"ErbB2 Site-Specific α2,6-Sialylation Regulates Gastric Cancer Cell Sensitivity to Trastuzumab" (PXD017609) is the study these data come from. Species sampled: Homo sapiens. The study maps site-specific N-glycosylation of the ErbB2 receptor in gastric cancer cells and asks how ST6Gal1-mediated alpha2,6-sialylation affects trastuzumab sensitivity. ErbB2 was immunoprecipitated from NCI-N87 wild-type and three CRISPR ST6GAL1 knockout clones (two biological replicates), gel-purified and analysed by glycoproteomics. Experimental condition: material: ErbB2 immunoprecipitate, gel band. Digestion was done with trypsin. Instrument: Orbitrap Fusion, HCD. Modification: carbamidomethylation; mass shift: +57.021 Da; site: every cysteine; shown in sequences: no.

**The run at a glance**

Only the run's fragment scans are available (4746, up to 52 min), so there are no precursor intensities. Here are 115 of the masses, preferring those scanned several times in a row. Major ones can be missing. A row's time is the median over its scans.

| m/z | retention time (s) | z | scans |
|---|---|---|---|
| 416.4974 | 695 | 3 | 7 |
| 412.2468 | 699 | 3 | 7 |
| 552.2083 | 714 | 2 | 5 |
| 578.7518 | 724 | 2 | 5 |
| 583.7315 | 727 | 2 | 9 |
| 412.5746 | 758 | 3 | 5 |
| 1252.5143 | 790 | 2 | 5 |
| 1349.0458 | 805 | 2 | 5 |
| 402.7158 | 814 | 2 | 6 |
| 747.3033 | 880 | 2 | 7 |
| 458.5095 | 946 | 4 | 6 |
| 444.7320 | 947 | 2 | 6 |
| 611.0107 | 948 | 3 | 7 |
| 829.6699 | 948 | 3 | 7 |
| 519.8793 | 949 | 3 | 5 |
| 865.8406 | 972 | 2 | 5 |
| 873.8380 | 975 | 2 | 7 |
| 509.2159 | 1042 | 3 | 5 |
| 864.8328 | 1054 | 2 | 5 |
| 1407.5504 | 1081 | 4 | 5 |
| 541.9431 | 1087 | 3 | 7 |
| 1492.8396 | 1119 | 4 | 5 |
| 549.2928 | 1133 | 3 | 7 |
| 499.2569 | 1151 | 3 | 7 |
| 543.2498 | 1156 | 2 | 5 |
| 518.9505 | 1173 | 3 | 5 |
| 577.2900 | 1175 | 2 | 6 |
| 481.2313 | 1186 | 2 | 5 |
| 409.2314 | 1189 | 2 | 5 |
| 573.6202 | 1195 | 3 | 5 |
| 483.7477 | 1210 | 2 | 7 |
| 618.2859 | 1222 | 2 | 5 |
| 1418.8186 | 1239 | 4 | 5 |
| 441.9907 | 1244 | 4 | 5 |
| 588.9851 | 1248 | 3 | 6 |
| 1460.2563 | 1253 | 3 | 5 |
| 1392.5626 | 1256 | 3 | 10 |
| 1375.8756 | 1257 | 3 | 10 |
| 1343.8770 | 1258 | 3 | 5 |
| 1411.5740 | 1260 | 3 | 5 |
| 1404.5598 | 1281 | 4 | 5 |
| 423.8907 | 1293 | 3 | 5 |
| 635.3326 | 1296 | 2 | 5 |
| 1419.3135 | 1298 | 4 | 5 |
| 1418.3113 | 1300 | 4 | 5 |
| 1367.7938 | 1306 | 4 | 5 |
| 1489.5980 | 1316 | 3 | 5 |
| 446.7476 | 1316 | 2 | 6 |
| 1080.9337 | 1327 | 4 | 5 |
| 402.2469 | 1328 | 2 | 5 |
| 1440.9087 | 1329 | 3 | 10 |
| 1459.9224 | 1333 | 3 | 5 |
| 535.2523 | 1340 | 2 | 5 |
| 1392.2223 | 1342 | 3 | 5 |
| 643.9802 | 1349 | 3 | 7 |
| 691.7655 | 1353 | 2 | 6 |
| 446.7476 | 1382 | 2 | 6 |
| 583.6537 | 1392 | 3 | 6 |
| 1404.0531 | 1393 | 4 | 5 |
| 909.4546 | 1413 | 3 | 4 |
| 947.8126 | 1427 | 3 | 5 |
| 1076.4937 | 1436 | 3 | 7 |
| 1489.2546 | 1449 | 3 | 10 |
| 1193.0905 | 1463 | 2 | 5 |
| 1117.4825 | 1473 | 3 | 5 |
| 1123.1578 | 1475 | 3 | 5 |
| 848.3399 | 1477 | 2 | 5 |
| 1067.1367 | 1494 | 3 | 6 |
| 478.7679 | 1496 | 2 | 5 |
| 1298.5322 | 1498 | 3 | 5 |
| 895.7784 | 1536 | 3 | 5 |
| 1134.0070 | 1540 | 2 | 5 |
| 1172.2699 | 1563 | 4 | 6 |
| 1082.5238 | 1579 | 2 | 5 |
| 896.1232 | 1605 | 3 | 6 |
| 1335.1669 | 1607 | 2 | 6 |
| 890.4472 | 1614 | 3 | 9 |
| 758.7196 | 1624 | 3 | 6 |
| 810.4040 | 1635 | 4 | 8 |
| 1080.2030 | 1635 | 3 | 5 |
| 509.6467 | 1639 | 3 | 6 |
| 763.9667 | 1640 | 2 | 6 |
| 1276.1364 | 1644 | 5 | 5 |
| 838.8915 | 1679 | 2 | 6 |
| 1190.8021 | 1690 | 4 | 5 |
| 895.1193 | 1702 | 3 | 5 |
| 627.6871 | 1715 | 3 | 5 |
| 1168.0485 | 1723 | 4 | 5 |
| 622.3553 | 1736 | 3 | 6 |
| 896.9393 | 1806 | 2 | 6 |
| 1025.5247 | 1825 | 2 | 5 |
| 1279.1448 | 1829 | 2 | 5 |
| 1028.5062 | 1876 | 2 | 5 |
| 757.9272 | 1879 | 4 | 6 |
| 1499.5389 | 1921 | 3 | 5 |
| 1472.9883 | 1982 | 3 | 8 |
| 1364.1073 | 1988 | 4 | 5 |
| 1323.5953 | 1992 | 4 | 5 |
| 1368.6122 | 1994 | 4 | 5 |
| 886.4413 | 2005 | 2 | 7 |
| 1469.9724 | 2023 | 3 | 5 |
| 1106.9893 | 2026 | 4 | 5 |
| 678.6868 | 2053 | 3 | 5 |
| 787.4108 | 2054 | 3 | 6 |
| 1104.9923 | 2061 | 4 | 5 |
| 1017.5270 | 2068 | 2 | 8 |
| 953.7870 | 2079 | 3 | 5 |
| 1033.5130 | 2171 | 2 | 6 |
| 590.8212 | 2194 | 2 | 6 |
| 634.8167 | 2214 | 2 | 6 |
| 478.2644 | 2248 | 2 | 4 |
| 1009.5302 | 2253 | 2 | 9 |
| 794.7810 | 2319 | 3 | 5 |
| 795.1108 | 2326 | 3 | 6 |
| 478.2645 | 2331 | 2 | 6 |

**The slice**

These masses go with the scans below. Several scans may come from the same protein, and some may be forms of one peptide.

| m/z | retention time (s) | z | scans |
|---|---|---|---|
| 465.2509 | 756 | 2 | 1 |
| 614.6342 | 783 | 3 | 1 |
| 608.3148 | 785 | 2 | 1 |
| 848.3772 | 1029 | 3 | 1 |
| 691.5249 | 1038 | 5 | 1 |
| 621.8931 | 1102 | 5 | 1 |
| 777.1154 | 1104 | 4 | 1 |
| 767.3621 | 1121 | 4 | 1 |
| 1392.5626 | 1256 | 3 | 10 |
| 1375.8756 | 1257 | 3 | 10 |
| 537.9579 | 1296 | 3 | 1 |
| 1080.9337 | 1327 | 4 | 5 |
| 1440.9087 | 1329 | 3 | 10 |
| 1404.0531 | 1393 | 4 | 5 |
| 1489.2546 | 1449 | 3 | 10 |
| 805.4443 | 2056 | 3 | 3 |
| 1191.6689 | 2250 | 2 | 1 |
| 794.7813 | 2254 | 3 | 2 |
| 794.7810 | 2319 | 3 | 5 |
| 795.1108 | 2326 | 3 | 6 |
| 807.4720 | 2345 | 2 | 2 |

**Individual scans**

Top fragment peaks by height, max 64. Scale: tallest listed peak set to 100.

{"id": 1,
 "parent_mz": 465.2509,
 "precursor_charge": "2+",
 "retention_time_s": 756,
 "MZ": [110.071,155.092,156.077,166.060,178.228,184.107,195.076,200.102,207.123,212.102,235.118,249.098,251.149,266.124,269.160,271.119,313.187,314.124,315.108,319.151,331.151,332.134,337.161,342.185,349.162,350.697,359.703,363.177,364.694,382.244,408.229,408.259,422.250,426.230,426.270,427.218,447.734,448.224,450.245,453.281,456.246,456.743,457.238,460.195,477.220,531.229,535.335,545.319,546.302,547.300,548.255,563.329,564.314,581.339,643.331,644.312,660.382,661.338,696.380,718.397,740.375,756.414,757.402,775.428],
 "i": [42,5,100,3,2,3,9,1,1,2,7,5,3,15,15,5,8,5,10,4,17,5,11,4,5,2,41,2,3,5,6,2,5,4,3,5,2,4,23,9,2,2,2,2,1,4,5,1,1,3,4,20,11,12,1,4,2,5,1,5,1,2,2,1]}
Best candidate: NPHQALLH, probability 99%
Source protein: Receptor tyrosine-protein kinase erbB-2 (ERBB2, P04626)
Identified fragments:
110.071 imm. H
156.077 y1
184.107 a2
195.076 b2-NH3
200.102 internal QA
207.123 internal PH-CO
212.102 b2
235.118 internal PH
251.149 y2-H2O
266.124 internal HQ
269.160 y2
313.187 internal QAL
331.151 b3-H2O
332.134 b3-NH3
337.161 internal HQA
349.162 b3
359.703 y6^2
363.177 internal PHQ
382.244 y3
408.229 y7^2
426.270 internal QALL
450.245 internal HQAL
453.281 y4
456.246 precursor-H2O^2
460.195 b4-NH3
477.220 b4
531.229 b5-NH3
547.300 internal PHQAL
548.255 b5
564.314 y5-NH3
581.339 y5
643.331 b6-H2O
644.312 b6-NH3
660.382 internal PHQALL
661.338 b6
718.397 y6
756.414 b7-H2O
757.402 b7-NH3

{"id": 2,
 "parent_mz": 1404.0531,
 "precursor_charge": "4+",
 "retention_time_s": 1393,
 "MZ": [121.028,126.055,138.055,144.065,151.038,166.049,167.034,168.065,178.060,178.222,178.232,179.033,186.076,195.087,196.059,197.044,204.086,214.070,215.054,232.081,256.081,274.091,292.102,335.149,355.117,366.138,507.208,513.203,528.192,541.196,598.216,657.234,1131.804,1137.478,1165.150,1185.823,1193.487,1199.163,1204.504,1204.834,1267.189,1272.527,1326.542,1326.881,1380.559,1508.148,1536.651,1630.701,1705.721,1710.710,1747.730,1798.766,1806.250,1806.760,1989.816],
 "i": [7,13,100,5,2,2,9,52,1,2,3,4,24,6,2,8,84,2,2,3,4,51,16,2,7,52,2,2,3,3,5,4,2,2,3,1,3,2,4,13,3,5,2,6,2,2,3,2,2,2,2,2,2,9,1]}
Best candidate: unassigned

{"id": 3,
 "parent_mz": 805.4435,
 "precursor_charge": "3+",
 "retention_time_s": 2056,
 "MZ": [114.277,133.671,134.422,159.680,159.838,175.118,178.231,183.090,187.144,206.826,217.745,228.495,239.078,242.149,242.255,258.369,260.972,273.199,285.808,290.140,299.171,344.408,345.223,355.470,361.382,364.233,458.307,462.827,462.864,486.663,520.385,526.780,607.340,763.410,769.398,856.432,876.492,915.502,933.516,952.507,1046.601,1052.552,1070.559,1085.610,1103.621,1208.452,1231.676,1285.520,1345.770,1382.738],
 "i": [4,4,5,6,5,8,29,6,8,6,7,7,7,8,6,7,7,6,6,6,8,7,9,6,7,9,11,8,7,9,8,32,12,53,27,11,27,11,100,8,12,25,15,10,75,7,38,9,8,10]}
Best candidate: ILHNGAYSLTLQGLGISW(diox)LGLR, probability 90%
Source protein: Receptor tyrosine-protein kinase erbB-2 (ERBB2, P04626)
Identified fragments:
175.118 y1
242.149 internal LQ
299.171 internal LQG
345.223 y3
364.233 b3
458.307 y4
526.780 b10-H2O^2
607.340 y11-H2O^2
763.410 y6
769.398 b7
856.432 b8
876.492 y7
915.502 y8-H2O
933.516 y8
1046.601 y9
1052.552 b10-H2O
1070.559 b10
1085.610 y10-H2O
1103.621 y10
1231.676 y11

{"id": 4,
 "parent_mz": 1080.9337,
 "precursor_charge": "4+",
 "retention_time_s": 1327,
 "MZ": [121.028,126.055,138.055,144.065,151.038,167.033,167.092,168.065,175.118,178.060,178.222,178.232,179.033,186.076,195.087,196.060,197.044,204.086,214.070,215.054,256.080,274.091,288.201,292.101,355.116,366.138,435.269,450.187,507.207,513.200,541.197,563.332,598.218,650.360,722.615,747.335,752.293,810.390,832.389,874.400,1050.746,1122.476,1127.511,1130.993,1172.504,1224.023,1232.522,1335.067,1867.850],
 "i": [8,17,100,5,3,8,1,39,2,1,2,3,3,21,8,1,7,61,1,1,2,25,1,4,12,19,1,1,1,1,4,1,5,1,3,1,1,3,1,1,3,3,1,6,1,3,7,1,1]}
Best candidate: GHCWGPGPTQCVNCSQFLR carrying about 2060 Da of N-glycan of unsettled composition, probability 90%
Source protein: Receptor tyrosine-protein kinase erbB-2 (ERBB2, P04626)
Identified fragments:
138.055 ox HexNAc fragment
144.065 ox HexNAc fragment
167.092 a2
168.065 ox HexNAc-2H2O
175.118 y1
178.060 b3^2
186.076 ox HexNAc-H2O
195.087 b2
204.086 ox HexNAc
274.091 ox NeuAc-H2O
288.201 y2
292.101 ox NeuAc
355.116 b3
366.138 ox HexHexNAc
435.269 y3
513.200 a4
541.197 b4
563.332 y4
598.218 b5
650.360 y5
752.293 b7
810.390 y6
832.389 y14^2
1130.993 Y0^2
1232.522 Y1^2

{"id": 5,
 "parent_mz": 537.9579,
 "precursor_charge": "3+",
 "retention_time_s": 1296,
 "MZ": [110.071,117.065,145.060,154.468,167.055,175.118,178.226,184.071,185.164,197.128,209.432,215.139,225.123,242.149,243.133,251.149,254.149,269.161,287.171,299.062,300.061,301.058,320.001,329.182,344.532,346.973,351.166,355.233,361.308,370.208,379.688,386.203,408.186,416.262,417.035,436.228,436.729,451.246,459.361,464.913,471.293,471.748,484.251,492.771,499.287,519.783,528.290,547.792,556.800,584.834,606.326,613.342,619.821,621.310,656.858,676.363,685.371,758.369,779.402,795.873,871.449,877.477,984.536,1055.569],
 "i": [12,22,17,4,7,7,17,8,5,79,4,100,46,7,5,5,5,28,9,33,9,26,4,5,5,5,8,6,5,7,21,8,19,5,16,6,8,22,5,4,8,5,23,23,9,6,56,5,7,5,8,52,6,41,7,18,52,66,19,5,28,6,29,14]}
Best candidate: ELGSGLALIHHNTHL, probability 99%
Source protein: Receptor tyrosine-protein kinase erbB-2 (ERBB2, P04626)
Identified fragments:
110.071 imm. H
117.065 internal GS-CO
145.060 internal GS
215.139 a2
225.123 b2-H2O
242.149 internal GLA
243.133 b2
251.149 y2-H2O
269.161 y2
329.182 internal SGLA
355.233 internal GLAL
370.208 y3
379.688 y6^2
436.228 y7^2
484.251 y4
492.771 y8^2
528.290 y9^2
584.834 y10^2
613.342 y11^2
621.310 y5
656.858 y12^2
676.363 y13-H2O^2
685.371 y13^2
758.369 y6
871.449 y7
984.536 y8
1055.569 y9

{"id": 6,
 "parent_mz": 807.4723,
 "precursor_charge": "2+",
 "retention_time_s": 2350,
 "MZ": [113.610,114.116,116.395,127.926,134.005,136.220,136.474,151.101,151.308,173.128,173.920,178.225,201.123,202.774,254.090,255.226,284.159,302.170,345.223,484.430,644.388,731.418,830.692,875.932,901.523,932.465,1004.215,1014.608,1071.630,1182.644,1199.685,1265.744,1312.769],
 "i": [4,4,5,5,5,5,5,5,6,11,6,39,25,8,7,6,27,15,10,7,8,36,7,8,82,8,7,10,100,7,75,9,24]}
Best candidate: SLTLQGLGISWLGLR, probability 99%
Source protein: Receptor tyrosine-protein kinase erbB-2 (ERBB2, P04626)
Identified fragments:
173.128 a2
201.123 b2
284.159 b3-H2O
302.170 b3
345.223 y3
644.388 y5
731.418 y6
901.523 y8
1014.608 y9
1071.630 y10
1199.685 y11
1312.769 y12

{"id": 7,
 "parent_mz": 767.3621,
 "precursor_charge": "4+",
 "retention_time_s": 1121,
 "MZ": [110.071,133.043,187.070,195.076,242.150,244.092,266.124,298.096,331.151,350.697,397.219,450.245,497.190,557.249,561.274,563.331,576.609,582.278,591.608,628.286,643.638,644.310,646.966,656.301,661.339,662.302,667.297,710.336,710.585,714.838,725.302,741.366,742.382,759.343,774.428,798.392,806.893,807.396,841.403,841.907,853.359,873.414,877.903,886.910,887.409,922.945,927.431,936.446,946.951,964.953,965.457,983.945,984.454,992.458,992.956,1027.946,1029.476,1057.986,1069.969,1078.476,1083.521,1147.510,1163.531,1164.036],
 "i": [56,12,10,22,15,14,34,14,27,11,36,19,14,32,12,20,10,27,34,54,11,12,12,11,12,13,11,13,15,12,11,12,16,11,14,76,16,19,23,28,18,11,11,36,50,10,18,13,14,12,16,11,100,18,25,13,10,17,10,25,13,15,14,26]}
Best candidate: NPHQALLHTANRPEDECVGEGLACHQL, probability 99%
Source protein: Receptor tyrosine-protein kinase erbB-2 (ERBB2, P04626)
Identified fragments:
110.071 imm. H
133.043 imm. C(cam)
187.070 internal GE
195.076 b2-NH3
242.150 y2-H2O
244.092 internal GEG
266.124 internal HQ
298.096 internal CH
331.151 b3-H2O
397.219 y3
450.245 internal HQAL
497.190 internal ACHQ
557.249 y4
628.286 y5
644.310 b6-NH3
661.339 b6
741.366 y6
774.428 b7
798.392 y7
927.431 y8
983.945 b17-NH3^2
984.454 y9
992.458 b17^2
992.956 b17^2+i
1027.946 y18^2
1069.969 y19-NH3^2
1078.476 y19^2
1083.521 y10
1163.531 b21^2
1164.036 b21^2+i

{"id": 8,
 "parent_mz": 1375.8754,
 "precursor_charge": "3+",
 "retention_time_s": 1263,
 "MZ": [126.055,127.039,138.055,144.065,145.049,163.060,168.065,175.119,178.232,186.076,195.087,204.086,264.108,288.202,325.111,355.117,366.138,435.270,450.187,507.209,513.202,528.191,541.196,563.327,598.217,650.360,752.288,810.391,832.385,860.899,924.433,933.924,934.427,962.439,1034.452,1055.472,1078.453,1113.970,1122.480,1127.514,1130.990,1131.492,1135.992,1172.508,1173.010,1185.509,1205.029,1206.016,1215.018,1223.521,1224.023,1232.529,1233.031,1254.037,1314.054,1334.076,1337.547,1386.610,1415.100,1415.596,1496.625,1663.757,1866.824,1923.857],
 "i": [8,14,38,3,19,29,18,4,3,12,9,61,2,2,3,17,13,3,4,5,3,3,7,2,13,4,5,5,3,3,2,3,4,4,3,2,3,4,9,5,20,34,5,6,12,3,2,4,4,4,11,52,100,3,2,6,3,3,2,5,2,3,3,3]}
Best candidate: GHCWGPGPTQCVN(HexNAc2Hex9)CSQFLR, probability 90%
Source protein: Receptor tyrosine-protein kinase erbB-2 (ERBB2, P04626)
Identified fragments:
138.055 ox HexNAc fragment
144.065 ox HexNAc fragment
168.065 ox HexNAc-2H2O
175.119 y1
186.076 ox HexNAc-H2O
195.087 b2
204.086 ox HexNAc
288.202 y2
355.117 b3
366.138 ox HexHexNAc
435.270 y3
513.202 a4
528.191 ox Hex2HexNAc
541.196 b4
563.327 y4
598.217 b5
650.360 y5
752.288 b7
810.391 y6
832.385 y14^2
860.899 y15^2
924.433 y7
1078.453 b10
1130.990 Y0^2
1131.492 Y0^2+i
1232.529 Y1^2
1233.031 Y1^2+i
1334.076 Y2^2
1337.547 b12
1415.100 Y3^2
1415.596 Y3^2+i
1663.757 y14

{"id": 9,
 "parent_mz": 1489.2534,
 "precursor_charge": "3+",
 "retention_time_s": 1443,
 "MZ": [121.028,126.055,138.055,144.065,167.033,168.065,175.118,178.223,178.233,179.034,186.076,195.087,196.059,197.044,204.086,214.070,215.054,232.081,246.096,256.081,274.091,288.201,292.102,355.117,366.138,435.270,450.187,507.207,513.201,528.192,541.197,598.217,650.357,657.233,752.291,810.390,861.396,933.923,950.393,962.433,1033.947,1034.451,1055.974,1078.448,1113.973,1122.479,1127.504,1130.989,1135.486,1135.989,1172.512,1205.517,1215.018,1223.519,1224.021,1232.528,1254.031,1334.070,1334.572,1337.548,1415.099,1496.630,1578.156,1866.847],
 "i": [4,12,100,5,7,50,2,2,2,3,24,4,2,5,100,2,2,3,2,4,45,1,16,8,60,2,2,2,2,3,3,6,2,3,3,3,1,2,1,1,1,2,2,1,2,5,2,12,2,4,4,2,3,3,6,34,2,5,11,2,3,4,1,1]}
Best candidate: GHCWGPGPTQCVN(HexNAc4Hex5NeuAc2)CSQFLR, probability 90%
Source protein: Receptor tyrosine-protein kinase erbB-2 (ERBB2, P04626)
Identified fragments:
138.055 ox HexNAc fragment
144.065 ox HexNAc fragment
168.065 ox HexNAc-2H2O
175.118 y1
186.076 ox HexNAc-H2O
195.087 b2
204.086 ox HexNAc
274.091 ox NeuAc-H2O
288.201 y2
292.102 ox NeuAc
355.117 b3
366.138 ox HexHexNAc
435.270 y3
513.201 a4
528.192 ox Hex2HexNAc
541.197 b4
598.217 b5
650.357 y5
657.233 ox HexHexNAcNeuAc
752.291 b7
810.390 y6
950.393 b9
1033.947 y17^2
1034.451 y17^2+i
1078.448 b10
1130.989 Y0^2
1232.528 Y1^2
1334.070 Y2^2
1334.572 Y2^2+i
1337.548 b12
1415.099 Y3^2

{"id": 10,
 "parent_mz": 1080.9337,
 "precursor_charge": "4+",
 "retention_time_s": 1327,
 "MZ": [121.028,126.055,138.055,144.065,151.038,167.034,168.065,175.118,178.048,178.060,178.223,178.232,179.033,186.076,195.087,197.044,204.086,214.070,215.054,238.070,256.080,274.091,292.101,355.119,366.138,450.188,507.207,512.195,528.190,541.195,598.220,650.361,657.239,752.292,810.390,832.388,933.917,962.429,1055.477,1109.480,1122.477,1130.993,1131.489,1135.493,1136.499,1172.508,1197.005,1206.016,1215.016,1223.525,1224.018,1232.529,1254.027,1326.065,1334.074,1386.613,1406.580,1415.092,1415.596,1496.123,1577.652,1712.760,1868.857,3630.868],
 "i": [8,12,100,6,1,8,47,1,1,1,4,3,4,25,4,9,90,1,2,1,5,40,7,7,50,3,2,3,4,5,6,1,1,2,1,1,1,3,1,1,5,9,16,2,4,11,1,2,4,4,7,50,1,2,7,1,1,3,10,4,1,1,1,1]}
Best candidate: GHCWGPGPTQCVN(HexNAc4Hex5Fuc1NeuAc1)CSQFLR, probability 90%
Source protein: Receptor tyrosine-protein kinase erbB-2 (ERBB2, P04626)
Identified fragments:
138.055 ox HexNAc fragment
144.065 ox HexNAc fragment
168.065 ox HexNAc-2H2O
175.118 y1
178.060 b3^2
186.076 ox HexNAc-H2O
195.087 b2
204.086 ox HexNAc
274.091 ox NeuAc-H2O
292.101 ox NeuAc
355.119 b3
366.138 ox HexHexNAc
512.195 ox HexHexNAcFuc
528.190 ox Hex2HexNAc
541.195 b4
598.220 b5
650.361 y5
657.239 ox HexHexNAcNeuAc
752.292 b7
810.390 y6
832.388 y14^2
1130.993 Y0^2
1131.489 Y0^2+i
1232.529 Y1^2
1334.074 Y2^2
1415.092 Y3^2
1415.596 Y3^2+i
1496.123 Y4^2

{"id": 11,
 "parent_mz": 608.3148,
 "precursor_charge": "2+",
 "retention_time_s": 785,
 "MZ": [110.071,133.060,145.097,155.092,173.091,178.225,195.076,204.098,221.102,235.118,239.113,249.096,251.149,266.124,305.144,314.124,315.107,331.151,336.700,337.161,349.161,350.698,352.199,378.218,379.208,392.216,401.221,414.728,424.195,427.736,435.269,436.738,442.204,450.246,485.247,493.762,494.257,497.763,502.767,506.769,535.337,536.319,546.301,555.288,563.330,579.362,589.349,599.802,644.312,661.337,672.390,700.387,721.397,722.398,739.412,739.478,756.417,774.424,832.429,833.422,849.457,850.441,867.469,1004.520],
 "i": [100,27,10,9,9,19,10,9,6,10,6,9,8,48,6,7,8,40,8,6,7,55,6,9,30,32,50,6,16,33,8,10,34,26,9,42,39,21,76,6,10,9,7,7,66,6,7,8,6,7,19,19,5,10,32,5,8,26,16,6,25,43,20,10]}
Against scan 1, the neutral mass is about 286.13 Da heavier. Shared peaks include scan 1's b3 and b6. Shifted by that mass: scan 1's y1 to 442.204 (y4 here), y2 to 555.288 (y5 here), y4 to 739.412 (y7 here), y5 to 867.469 (y8 here), y6 to 1004.520 (y9 here).
Best candidate: NPHQALLHTAN, probability 99%
Source protein: Receptor tyrosine-protein kinase erbB-2 (ERBB2, P04626)
Identified fragments:
110.071 imm. H
133.060 y1
145.097 internal TA-CO
173.091 internal TA
195.076 b2-NH3
204.098 y2
221.102 internal HT-H2O
235.118 internal PH
239.113 internal HT
251.149 internal LH
266.124 internal HQ
305.144 y3
331.151 b3-H2O
337.161 internal HQA
349.161 b3
352.199 internal LHT
424.195 y4-H2O
435.269 internal ALLH
442.204 y4
450.246 internal HQAL
493.762 y9-H2O^2
494.257 y9-NH3^2
497.763 b9-H2O^2
502.767 y9^2
506.769 b9^2
555.288 y5
599.802 precursor-NH3^2
644.312 b6-NH3
661.337 b6
721.397 y7-H2O
739.412 y7
756.417 b7-H2O
774.424 b7
849.457 y8-H2O
850.441 y8-NH3
867.469 y8
1004.520 y9

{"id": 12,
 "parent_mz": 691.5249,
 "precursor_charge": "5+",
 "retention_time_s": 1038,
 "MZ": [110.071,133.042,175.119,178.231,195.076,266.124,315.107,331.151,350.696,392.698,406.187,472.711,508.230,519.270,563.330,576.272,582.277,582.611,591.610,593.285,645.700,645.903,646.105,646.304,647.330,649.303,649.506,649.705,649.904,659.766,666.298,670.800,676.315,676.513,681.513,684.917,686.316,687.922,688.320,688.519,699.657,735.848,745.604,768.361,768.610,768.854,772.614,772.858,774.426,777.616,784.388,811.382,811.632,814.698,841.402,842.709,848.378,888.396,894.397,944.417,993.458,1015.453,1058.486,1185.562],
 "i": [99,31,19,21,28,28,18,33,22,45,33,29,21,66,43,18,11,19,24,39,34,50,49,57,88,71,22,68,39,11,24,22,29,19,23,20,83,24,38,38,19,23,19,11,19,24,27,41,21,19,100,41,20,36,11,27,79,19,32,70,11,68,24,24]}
Relative to scan 7, this peptide measures about 387.17 Da heavier. Shared peaks include scan 7's b7. Shifted by that mass: scan 7's y3 to 784.388 (y6 here), y4 to 944.417 (y7 here), y5 to 1015.453 (y8 here), y7 to 1185.562 (y10 here).
Best candidate: NPHQALLHTANRPEDECVGEGLACHQLCAR, probability 90%
Source protein: Receptor tyrosine-protein kinase erbB-2 (ERBB2, P04626)
Identified fragments:
110.071 imm. H
133.042 imm. C(cam)
175.119 y1
195.076 b2-NH3
266.124 internal HQ
331.151 b3-H2O
392.698 y6^2
406.187 y3
472.711 y7^2
508.230 y8^2
519.270 y4
593.285 y10^2
647.330 y5
649.303 y28^5
649.506 y28^5+i
649.705 y28^5+2i
649.904 y28^5+3i
686.316 y12^2
687.922 precursor-H2O^5
735.848 y13^2
774.426 b7
784.388 y6
814.698 y21^3
848.378 y22^3
944.417 y7
1015.453 y8
1185.562 y10

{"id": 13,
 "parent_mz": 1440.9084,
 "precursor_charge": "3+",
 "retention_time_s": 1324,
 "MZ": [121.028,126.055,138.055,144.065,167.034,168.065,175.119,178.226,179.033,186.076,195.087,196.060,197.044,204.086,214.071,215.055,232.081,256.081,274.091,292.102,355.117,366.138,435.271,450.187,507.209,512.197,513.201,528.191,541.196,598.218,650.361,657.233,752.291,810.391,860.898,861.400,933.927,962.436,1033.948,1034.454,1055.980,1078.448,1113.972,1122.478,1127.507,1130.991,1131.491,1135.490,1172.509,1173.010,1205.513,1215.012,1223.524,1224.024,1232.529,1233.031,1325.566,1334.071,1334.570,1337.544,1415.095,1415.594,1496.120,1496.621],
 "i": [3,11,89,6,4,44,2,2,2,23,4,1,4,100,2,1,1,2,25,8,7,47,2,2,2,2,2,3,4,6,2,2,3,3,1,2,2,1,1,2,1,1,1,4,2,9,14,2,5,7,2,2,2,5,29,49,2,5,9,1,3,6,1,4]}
Best candidate: GHCWGPGPTQCVN(HexNAc4Hex5Fuc1NeuAc1)CSQFLR, probability 90%
Source protein: Receptor tyrosine-protein kinase erbB-2 (ERBB2, P04626)
Identified fragments:
138.055 ox HexNAc fragment
144.065 ox HexNAc fragment
168.065 ox HexNAc-2H2O
175.119 y1
186.076 ox HexNAc-H2O
195.087 b2
204.086 ox HexNAc
274.091 ox NeuAc-H2O
292.102 ox NeuAc
355.117 b3
366.138 ox HexHexNAc
435.271 y3
512.197 ox HexHexNAcFuc
513.201 a4
528.191 ox Hex2HexNAc
541.196 b4
598.218 b5
650.361 y5
657.233 ox HexHexNAcNeuAc
752.291 b7
810.391 y6
860.898 y15^2
861.400 y15^2+i
1033.948 y17^2
1034.454 y17^2+i
1078.448 b10
1130.991 Y0^2
1131.491 Y0^2+i
1232.529 Y1^2
1233.031 Y1^2+i
1334.071 Y2^2
1334.570 Y2^2+i
1337.544 b12
1415.095 Y3^2
1415.594 Y3^2+i
1496.120 Y4^2
1496.621 Y4^2+i

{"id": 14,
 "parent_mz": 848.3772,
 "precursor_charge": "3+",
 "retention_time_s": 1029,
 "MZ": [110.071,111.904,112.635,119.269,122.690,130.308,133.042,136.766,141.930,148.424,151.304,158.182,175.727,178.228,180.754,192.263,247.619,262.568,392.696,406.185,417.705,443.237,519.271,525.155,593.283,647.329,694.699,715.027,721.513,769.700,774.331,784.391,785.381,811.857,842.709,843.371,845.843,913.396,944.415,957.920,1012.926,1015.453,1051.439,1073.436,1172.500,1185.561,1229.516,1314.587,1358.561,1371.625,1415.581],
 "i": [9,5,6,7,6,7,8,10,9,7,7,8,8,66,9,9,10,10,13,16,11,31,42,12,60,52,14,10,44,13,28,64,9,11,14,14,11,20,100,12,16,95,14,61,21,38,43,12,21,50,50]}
Against scan 12, the neutral mass is about 910.48 Da lighter. The peaks in common include that scan's y4, y5, y6, y6^2, y7, y8, y10 and y10^2.
Best candidate: TANRPEDECVGEGLACHQLCAR, probability 99%
Source protein: Receptor tyrosine-protein kinase erbB-2 (ERBB2, P04626)
Identified fragments:
110.071 imm. H
133.042 imm. C(cam)
392.696 y6^2
406.185 y3
443.237 b4
519.271 y4
593.283 y10^2
647.329 y5
784.391 y6
842.709 precursor-NH3^3
913.396 b8
944.415 y7
1012.926 b18^2
1015.453 y8
1073.436 b9
1172.500 b10
1185.561 y10
1229.516 b11
1314.587 y11
1358.561 b12
1371.625 y12
1415.581 b13

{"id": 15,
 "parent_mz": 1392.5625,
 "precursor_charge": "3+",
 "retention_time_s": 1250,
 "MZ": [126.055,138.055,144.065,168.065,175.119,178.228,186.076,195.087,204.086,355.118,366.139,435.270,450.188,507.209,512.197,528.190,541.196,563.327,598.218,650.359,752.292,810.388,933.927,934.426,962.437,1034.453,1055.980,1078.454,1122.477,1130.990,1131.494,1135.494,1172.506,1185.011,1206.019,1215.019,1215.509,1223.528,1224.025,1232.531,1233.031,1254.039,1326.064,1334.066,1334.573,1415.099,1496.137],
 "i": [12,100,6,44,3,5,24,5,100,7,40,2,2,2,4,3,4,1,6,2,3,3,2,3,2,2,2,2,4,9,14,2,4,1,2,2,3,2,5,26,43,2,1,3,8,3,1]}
Best candidate: GHCWGPGPTQCVNCSQFLR carrying about 1915 Da of N-glycan of unsettled composition, probability 90%
Source protein: Receptor tyrosine-protein kinase erbB-2 (ERBB2, P04626)
Identified fragments:
138.055 ox HexNAc fragment
144.065 ox HexNAc fragment
168.065 ox HexNAc-2H2O
175.119 y1
186.076 ox HexNAc-H2O
195.087 b2
204.086 ox HexNAc
355.118 b3
366.139 ox HexHexNAc
435.270 y3
512.197 ox HexHexNAcFuc
528.190 ox Hex2HexNAc
541.196 b4
563.327 y4
598.218 b5
650.359 y5
752.292 b7
810.388 y6
1078.454 b10
1130.990 Y0^2
1131.494 Y0^2+i
1232.531 Y1^2
1233.031 Y1^2+i
1334.066 Y2^2
1334.573 Y2^2+i
1415.099 Y3^2

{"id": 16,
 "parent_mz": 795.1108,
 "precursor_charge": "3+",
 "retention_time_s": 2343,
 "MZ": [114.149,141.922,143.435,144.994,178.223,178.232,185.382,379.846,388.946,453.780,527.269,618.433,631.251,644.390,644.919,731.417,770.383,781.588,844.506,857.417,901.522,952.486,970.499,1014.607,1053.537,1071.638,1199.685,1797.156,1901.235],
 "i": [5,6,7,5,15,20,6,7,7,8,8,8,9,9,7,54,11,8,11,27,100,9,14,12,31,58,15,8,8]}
Relative to scan 6, the neutral mass is about 769.38 Da heavier. Recurring here: scan 6's y5, y6, y8, y9, y10 and y11. Shifted by that mass: scan 6's b2 to 970.499 (b9 here).
Best candidate: ILHN(deam)GAYSLTLQGLGISWLGLR, probability 80%
Source protein: Receptor tyrosine-protein kinase erbB-2 (ERBB2, P04626), if the peptide is right
Identified fragments:
527.269 b10-H2O^2
644.390 y5
731.417 y6
770.383 b7
844.506 y7
857.417 b8
901.522 y8
952.486 b9-H2O
970.499 b9
1014.607 y9
1053.537 b10-H2O
1071.638 y10
1199.685 y11

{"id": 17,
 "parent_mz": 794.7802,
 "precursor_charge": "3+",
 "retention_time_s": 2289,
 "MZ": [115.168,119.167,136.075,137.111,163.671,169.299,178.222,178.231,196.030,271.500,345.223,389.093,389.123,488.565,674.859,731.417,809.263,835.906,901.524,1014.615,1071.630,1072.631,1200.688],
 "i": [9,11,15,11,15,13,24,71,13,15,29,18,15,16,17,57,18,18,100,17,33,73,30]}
Against scan 3, this peptide measures about 31.99 Da lighter. Shared peaks include that scan's y3. Shifted by that mass: scan 3's y6 to 731.417, y8 to 901.524, y9 to 1014.615, y10 to 1071.630.
Best candidate: ILHNGAYSLTLQGLGISWLGLR, probability 60%
Source protein: Receptor tyrosine-protein kinase erbB-2 (ERBB2, P04626), if the peptide is right
Identified fragments:
136.075 imm. Y
345.223 y3
731.417 y6
901.524 y8
1014.615 y9
1071.630 y10

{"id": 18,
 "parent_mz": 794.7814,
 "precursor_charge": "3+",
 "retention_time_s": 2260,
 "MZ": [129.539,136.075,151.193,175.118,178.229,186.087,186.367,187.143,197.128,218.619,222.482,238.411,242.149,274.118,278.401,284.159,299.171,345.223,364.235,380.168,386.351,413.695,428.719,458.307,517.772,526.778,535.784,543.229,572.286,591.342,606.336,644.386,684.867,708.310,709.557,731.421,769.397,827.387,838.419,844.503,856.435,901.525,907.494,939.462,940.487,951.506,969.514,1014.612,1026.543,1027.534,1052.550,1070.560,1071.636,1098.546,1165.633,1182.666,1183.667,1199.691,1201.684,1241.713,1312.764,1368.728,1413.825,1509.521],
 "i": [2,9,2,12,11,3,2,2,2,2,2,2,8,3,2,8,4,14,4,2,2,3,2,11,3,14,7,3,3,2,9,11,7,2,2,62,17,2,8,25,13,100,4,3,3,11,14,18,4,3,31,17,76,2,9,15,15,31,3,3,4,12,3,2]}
Relative to scan 3, the neutral mass is about 31.99 Da lighter. The peaks in common include that scan's b3, b7, b8, b10, y1, y3 and y4. Shifted by that mass: that scan's y6 to 731.421, y7 to 844.503, y8 to 901.525, y9 to 1014.612, y10 to 1071.636.
Best candidate: ILHNGAYSLTLQGLGISWLGLR, probability 99%
Source protein: Receptor tyrosine-protein kinase erbB-2 (ERBB2, P04626)
Identified fragments:
136.075 imm. Y
175.118 y1
186.087 internal QG
242.149 internal LQ
274.118 internal SW
299.171 internal LQG
345.223 y3
364.235 b3
380.168 internal HNGA
428.719 b8^2
458.307 y4
526.778 b10-H2O^2
535.784 b10^2
591.342 y11-H2O^2
606.336 b6
644.386 y5
684.867 b13^2
731.421 y6
769.397 b7
838.419 b8-H2O
844.503 y7
856.435 b8
901.525 y8
951.506 b9-H2O
969.514 b9
1014.612 y9
1052.550 b10-H2O
1070.560 b10
1071.636 y10
1165.633 b11-H2O
1182.666 y11-NH3
1183.667 y11-NH3+i
1199.691 y11
1312.764 y12
1368.728 b13
1413.825 y13

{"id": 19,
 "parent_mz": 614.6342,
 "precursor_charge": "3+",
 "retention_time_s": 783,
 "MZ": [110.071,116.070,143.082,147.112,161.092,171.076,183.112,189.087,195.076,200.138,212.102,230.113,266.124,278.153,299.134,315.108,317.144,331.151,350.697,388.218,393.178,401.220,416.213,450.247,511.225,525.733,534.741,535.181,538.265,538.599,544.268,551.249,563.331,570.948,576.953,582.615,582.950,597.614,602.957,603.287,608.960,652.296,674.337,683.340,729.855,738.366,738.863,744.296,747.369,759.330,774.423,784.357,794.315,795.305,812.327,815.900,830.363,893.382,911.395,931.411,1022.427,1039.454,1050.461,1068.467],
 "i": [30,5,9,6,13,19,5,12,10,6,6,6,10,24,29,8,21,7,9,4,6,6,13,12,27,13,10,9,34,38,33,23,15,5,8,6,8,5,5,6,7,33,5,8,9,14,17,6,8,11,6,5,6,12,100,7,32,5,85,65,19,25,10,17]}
Against scan 11, the neutral mass is about 626.27 Da heavier. Recurring here: that scan's b7. Moved by the same mass, divided by the ion's charge: scan 11's y1 to 759.330 (y6 here), y2 to 830.363 (y7 here), y3 to 931.411 (y8 here), y4 to 1068.467 (y9 here), y9^2 to 815.900 (y14^2 here).
Best candidate: NPHQALLHTANRPEDE, probability 90%
Source protein: Receptor tyrosine-protein kinase erbB-2 (ERBB2, P04626)
Identified fragments:
110.071 imm. H
195.076 b2-NH3
212.102 b2
331.151 b3-H2O
450.247 internal HQAL
525.733 y9-H2O^2
534.741 y9^2
544.268 y14^3
608.960 precursor-NH3^3
674.337 y12-H2O^2
683.340 y12^2
738.366 y13-H2O^2
738.863 y13-NH3^2
747.369 y13^2
759.330 y6
774.423 b7
815.900 y14^2
830.363 y7
931.411 y8
1050.461 y9-H2O
1068.467 y9

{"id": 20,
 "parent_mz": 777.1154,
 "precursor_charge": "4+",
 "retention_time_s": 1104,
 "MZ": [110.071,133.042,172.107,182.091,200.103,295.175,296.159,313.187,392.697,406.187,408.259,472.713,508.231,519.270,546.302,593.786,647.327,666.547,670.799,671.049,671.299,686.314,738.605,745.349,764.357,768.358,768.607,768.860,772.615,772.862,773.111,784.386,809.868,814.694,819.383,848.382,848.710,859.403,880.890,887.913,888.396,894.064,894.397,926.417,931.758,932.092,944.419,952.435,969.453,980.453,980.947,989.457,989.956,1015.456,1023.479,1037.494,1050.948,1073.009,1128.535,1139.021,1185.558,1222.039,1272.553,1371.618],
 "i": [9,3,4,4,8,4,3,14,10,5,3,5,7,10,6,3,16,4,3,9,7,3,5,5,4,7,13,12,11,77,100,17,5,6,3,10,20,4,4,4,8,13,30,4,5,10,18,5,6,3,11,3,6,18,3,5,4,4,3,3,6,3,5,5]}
Compared with scan 12, this peptide measures about 348.16 Da lighter. Shared peaks include that scan's y7, y7^2, y8, y8^2, y10, y12^2, y21^3 and y22^3.
Best candidate: QALLHTANRPEDECVGEGLACHQLCAR, probability 99%
Source protein: Receptor tyrosine-protein kinase erbB-2 (ERBB2, P04626)
Identified fragments:
110.071 imm. H
133.042 imm. C(cam)
172.107 a2
182.091 b2-H2O
200.103 b2
295.175 b3-H2O
296.159 b3-NH3
313.187 b3
392.697 y6^2
406.187 y3
408.259 b4-H2O
472.713 y7^2
508.231 y8^2
519.270 y4
546.302 b5-NH3
647.327 y5
686.314 y12^2
772.615 precursor-H2O^4
772.862 precursor-NH3^4
773.111 precursor-NH3^4+i
784.386 y6
809.868 b14-NH3^2
814.694 y21^3
848.382 y22^3
848.710 y22^3+i
859.403 b15-NH3^2
887.913 b16-NH3^2
894.064 y23^3
894.397 y23^3+i
931.758 y24^3
932.092 y24^3+i
944.419 y7
952.435 b17-NH3^2
969.453 y25^3
980.453 b18-H2O^2
980.947 b18-NH3^2
989.457 b18^2
989.956 b18^2+i
1015.456 y8
1037.494 b19-NH3^2
1050.948 y18^2
1073.009 b20-NH3^2
1128.535 y9
1185.558 y10
1371.618 y12

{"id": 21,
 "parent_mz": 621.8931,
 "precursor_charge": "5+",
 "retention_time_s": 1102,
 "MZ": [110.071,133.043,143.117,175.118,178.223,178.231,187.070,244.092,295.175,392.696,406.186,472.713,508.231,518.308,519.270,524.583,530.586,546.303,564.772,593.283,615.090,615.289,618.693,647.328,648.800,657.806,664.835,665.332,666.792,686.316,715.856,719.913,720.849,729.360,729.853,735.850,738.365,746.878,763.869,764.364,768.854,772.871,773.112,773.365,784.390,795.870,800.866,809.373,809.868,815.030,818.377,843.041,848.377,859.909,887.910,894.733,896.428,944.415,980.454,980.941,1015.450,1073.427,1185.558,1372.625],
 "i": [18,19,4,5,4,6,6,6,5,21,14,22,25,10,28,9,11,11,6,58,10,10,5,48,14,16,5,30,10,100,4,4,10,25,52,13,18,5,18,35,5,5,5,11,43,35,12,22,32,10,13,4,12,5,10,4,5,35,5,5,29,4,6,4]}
Same neutral mass as scan 20, at another charge and at about the same time. Recurring here: that scan's y6^2, y7, y7^2, y8, y8^2, y10, y12^2 and y22^3.
Best candidate: QALLHTANRPEDECVGEGLACHQLCAR, probability 99%
Source protein: Receptor tyrosine-protein kinase erbB-2 (ERBB2, P04626)
Identified fragments:
110.071 imm. H
133.043 imm. C(cam)
175.118 y1
187.070 internal GE
244.092 internal GEG
295.175 b3-H2O
392.696 y6^2
406.186 y3
472.713 y7^2
508.231 y8^2
519.270 y4
546.303 b5-NH3
564.772 y9^2
593.283 y10^2
647.328 y5
648.800 y11-H2O^2
657.806 y11^2
664.835 b12-H2O^2
665.332 b12-NH3^2
686.316 y12^2
729.360 b13-H2O^2
729.853 b13-NH3^2
735.850 y13^2
738.365 b13^2
784.390 y6
809.373 b14-H2O^2
809.868 b14-NH3^2
818.377 b14^2
848.377 y22^3
887.910 b16-NH3^2
896.428 b16^2
944.415 y7
980.454 b18-H2O^2
980.941 b18-NH3^2
1015.450 y8
1185.558 y10

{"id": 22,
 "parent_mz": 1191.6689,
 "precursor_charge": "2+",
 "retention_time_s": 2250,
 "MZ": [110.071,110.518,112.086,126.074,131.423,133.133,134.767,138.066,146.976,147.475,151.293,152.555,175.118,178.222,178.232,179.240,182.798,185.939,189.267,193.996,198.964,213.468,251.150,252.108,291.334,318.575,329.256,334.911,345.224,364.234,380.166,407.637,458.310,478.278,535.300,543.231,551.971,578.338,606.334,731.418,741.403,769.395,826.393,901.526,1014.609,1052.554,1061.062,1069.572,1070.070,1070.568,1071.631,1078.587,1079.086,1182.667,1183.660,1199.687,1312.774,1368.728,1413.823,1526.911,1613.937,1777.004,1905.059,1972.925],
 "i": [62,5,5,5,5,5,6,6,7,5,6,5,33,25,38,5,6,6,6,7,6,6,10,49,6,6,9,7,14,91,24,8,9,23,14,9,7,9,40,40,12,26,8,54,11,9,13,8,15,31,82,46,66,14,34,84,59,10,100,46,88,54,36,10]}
The same neutral mass as scan 18, at another charge and at about the same time. Shared peaks include that scan's y4, y6, y8, y9, y10, y11, y12 and y13.
Best candidate: ILHNGAYSLTLQGLGISWLGLR, probability 99%
Source protein: Receptor tyrosine-protein kinase erbB-2 (ERBB2, P04626)
Identified fragments:
110.071 imm. H
112.086 imm. R-NH3
175.118 y1
251.150 internal LH
252.108 internal HN
345.224 y3
364.234 b3
380.166 internal HNGA
458.310 y4
478.278 b4
535.300 b5
578.338 a6
606.334 b6
731.418 y6
741.403 b14^2
769.395 b7
901.526 y8
1014.609 y9
1052.554 b10-H2O
1069.572 y20-H2O^2
1070.070 y20-NH3^2
1070.568 b10
1071.631 y10
1078.587 y20^2
1079.086 y20^2+i
1182.667 precursor-H2O^2
1183.660 b11
1199.687 y11
1312.774 y12
1368.728 b13
1413.823 y13
1526.911 y14
1613.937 y15
1777.004 y16
1905.059 y18

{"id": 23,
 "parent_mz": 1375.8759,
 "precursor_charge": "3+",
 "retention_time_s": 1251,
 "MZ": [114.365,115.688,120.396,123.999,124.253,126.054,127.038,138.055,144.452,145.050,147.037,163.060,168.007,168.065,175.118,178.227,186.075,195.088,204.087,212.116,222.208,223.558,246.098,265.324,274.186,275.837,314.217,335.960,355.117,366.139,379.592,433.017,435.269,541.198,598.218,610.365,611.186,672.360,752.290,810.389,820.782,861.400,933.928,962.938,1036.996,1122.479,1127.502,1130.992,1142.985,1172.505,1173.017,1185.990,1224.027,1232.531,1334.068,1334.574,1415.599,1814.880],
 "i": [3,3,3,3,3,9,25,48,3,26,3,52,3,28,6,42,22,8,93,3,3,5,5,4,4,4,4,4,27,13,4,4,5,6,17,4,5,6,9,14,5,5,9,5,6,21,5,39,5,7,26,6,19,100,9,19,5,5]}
Best candidate: GHCWGPGPTQCVN(HexNAc2Hex9)CSQFLR, probability 90%
Source protein: Receptor tyrosine-protein kinase erbB-2 (ERBB2, P04626)
Identified fragments:
138.055 ox HexNAc fragment
168.065 ox HexNAc-2H2O
175.118 y1
186.075 ox HexNAc-H2O
195.088 b2
204.087 ox HexNAc
355.117 b3
366.139 ox HexHexNAc
435.269 y3
541.198 b4
598.218 b5
752.290 b7
810.389 y6
1130.992 Y0^2
1232.531 Y1^2
1334.068 Y2^2
1334.574 Y2^2+i

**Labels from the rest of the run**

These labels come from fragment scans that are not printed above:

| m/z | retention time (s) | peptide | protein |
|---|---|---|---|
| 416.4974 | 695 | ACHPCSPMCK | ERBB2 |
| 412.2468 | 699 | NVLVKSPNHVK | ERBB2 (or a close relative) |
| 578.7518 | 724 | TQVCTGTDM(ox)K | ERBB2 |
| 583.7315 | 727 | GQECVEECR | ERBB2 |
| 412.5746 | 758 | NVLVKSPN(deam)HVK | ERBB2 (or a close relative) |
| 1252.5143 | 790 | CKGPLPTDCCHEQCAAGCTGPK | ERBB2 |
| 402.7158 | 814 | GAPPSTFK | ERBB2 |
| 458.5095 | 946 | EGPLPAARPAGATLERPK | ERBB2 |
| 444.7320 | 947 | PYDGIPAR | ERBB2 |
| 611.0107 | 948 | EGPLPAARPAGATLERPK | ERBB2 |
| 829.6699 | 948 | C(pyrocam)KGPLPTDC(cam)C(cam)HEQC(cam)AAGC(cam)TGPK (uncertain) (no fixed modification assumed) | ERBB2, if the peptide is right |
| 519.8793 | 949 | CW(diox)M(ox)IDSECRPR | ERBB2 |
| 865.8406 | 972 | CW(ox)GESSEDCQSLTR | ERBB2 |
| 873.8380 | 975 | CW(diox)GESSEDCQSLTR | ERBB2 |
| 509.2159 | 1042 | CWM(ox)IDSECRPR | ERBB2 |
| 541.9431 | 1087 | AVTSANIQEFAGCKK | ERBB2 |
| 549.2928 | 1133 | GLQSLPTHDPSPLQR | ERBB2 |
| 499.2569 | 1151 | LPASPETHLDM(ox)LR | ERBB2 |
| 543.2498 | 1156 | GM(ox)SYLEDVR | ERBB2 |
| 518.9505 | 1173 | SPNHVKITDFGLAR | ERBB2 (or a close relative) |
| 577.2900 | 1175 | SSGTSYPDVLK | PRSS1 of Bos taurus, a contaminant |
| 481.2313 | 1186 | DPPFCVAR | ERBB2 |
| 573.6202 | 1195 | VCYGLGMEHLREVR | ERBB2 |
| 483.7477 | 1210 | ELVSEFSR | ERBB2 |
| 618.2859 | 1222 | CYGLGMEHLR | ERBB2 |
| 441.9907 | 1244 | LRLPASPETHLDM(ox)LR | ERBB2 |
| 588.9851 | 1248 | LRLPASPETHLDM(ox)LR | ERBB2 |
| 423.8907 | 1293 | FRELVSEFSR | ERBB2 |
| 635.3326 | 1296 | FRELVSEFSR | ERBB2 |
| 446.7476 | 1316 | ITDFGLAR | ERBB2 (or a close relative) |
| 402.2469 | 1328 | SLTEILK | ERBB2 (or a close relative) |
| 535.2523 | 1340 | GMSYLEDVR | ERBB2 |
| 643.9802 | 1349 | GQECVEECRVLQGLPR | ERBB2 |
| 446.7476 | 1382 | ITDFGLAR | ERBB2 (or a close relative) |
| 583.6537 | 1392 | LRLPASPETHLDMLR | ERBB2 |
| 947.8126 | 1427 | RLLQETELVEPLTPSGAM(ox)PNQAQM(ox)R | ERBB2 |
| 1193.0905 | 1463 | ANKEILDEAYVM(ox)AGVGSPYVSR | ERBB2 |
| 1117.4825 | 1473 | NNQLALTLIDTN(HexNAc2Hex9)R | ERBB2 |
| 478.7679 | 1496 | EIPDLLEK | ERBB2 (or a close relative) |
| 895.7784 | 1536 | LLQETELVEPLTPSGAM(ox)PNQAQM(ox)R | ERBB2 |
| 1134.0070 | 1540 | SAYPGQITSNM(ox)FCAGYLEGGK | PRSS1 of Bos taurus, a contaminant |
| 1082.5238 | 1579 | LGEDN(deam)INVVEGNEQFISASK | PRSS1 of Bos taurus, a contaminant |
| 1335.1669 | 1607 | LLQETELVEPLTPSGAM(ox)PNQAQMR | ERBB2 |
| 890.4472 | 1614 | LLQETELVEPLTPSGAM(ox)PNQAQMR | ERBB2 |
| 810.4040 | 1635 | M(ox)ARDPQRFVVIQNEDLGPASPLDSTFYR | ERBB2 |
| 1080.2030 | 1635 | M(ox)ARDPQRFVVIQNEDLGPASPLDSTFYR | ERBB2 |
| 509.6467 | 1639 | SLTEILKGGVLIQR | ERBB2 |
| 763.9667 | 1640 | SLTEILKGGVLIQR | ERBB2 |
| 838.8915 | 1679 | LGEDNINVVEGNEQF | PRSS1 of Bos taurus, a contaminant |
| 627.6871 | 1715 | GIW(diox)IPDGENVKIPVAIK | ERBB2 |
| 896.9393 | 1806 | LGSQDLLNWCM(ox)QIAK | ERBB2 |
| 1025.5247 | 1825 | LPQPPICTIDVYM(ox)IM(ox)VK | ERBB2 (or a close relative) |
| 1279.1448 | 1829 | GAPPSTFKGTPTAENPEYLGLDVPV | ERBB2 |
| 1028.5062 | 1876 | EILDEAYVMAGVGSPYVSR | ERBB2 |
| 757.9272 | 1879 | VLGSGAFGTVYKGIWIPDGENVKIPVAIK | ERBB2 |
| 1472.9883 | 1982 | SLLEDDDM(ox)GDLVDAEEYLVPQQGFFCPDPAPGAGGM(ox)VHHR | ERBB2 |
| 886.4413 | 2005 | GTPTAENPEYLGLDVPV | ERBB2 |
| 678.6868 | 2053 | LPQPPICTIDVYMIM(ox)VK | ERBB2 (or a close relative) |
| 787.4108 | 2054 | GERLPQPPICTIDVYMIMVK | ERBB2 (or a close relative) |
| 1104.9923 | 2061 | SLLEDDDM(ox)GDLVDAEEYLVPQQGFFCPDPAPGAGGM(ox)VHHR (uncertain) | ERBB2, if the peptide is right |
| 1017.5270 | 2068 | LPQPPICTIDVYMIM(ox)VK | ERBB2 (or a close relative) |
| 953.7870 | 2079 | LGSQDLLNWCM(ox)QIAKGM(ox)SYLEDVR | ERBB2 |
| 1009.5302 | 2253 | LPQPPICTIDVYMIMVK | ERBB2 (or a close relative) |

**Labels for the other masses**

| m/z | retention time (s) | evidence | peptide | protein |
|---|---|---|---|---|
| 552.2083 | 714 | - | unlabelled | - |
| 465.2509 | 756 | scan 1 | NPHQALLH | ERBB2 |
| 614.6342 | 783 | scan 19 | NPHQALLHTANRPEDE | ERBB2 |
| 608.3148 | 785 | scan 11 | NPHQALLHTAN | ERBB2 |
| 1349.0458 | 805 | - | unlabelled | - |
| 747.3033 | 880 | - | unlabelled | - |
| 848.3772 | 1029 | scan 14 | TANRPEDECVGEGLACHQLCAR | ERBB2 |
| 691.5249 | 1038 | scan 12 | NPHQALLHTANRPEDECVGEGLACHQLCAR | ERBB2 |
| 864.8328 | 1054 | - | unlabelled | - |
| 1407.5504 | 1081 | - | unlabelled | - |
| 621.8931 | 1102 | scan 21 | QALLHTANRPEDECVGEGLACHQLCAR | ERBB2 |
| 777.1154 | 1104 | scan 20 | QALLHTANRPEDECVGEGLACHQLCAR | ERBB2 |
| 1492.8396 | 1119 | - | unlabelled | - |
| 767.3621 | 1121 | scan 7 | NPHQALLHTANRPEDECVGEGLACHQL | ERBB2 |
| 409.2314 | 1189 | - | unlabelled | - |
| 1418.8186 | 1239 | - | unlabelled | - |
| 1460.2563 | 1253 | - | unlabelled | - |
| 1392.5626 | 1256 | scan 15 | GHCWGPGPTQCVNCSQFLR with an N-glycan of about 1915 Da, composition not settled | ERBB2 |
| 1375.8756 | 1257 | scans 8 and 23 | GHCWGPGPTQCVN(HexNAc2Hex9)CSQFLR | ERBB2 |
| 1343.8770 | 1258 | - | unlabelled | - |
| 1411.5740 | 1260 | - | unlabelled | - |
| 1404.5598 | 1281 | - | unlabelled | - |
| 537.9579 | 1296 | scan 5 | ELGSGLALIHHNTHL | ERBB2 |
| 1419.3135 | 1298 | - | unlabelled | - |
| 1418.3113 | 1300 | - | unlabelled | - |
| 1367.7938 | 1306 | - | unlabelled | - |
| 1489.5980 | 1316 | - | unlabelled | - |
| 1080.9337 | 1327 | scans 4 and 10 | GHCWGPGPTQCVNCSQFLR, glycosylated (about 2060 Da of glycan, composition uncertain) | ERBB2 |
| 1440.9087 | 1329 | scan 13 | GHCWGPGPTQCVN(HexNAc4Hex5Fuc1NeuAc1)CSQFLR | ERBB2 |
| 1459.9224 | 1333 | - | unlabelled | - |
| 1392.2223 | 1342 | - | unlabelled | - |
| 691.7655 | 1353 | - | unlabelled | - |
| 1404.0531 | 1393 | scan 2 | unlabelled | - |
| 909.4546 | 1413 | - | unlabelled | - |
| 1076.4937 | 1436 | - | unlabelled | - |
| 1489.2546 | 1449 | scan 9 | GHCWGPGPTQCVN(HexNAc4Hex5NeuAc2)CSQFLR | ERBB2 |
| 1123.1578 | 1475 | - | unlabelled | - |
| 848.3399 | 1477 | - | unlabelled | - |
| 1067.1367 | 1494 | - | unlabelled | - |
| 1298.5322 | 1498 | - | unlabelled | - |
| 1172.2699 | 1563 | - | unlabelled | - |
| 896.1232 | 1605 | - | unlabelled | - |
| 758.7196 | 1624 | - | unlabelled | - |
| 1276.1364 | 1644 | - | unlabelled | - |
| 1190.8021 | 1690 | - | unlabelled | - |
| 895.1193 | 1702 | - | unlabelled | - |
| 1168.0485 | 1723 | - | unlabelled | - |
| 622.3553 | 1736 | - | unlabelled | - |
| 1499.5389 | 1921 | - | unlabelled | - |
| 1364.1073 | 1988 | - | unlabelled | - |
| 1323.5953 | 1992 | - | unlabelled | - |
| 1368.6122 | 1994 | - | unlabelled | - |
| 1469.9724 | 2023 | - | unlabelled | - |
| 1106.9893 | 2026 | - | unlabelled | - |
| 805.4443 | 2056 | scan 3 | ILHNGAYSLTLQGLGISW(diox)LGLR | ERBB2 |
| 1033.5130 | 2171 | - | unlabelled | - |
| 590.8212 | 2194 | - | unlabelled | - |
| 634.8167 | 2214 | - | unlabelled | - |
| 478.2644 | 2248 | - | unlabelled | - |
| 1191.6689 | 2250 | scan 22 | ILHNGAYSLTLQGLGISWLGLR | ERBB2 |
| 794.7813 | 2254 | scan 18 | ILHNGAYSLTLQGLGISWLGLR | ERBB2 |
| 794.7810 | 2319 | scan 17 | ILHNGAYSLTLQGLGISWLGLR (uncertain) | ERBB2, if the peptide is right |
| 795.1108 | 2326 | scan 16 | ILHN(deam)GAYSLTLQGLGISWLGLR (uncertain) | ERBB2, if the peptide is right |
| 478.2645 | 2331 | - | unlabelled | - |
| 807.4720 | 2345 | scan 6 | SLTLQGLGISWLGLR | ERBB2 |

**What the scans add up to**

- Scans 1, 3, 4, 5, 6, 7, 8, 9, 10, 11, 12, 13, 14, 15, 18, 19, 20, 21, 22 and 23: 11 peptides of Receptor tyrosine-protein kinase erbB-2 (ERBB2, P04626). These scans cover residues 435-456, 460-474 and 488-536 of its 1255 residues. Scans 16 and 17 may belong here too.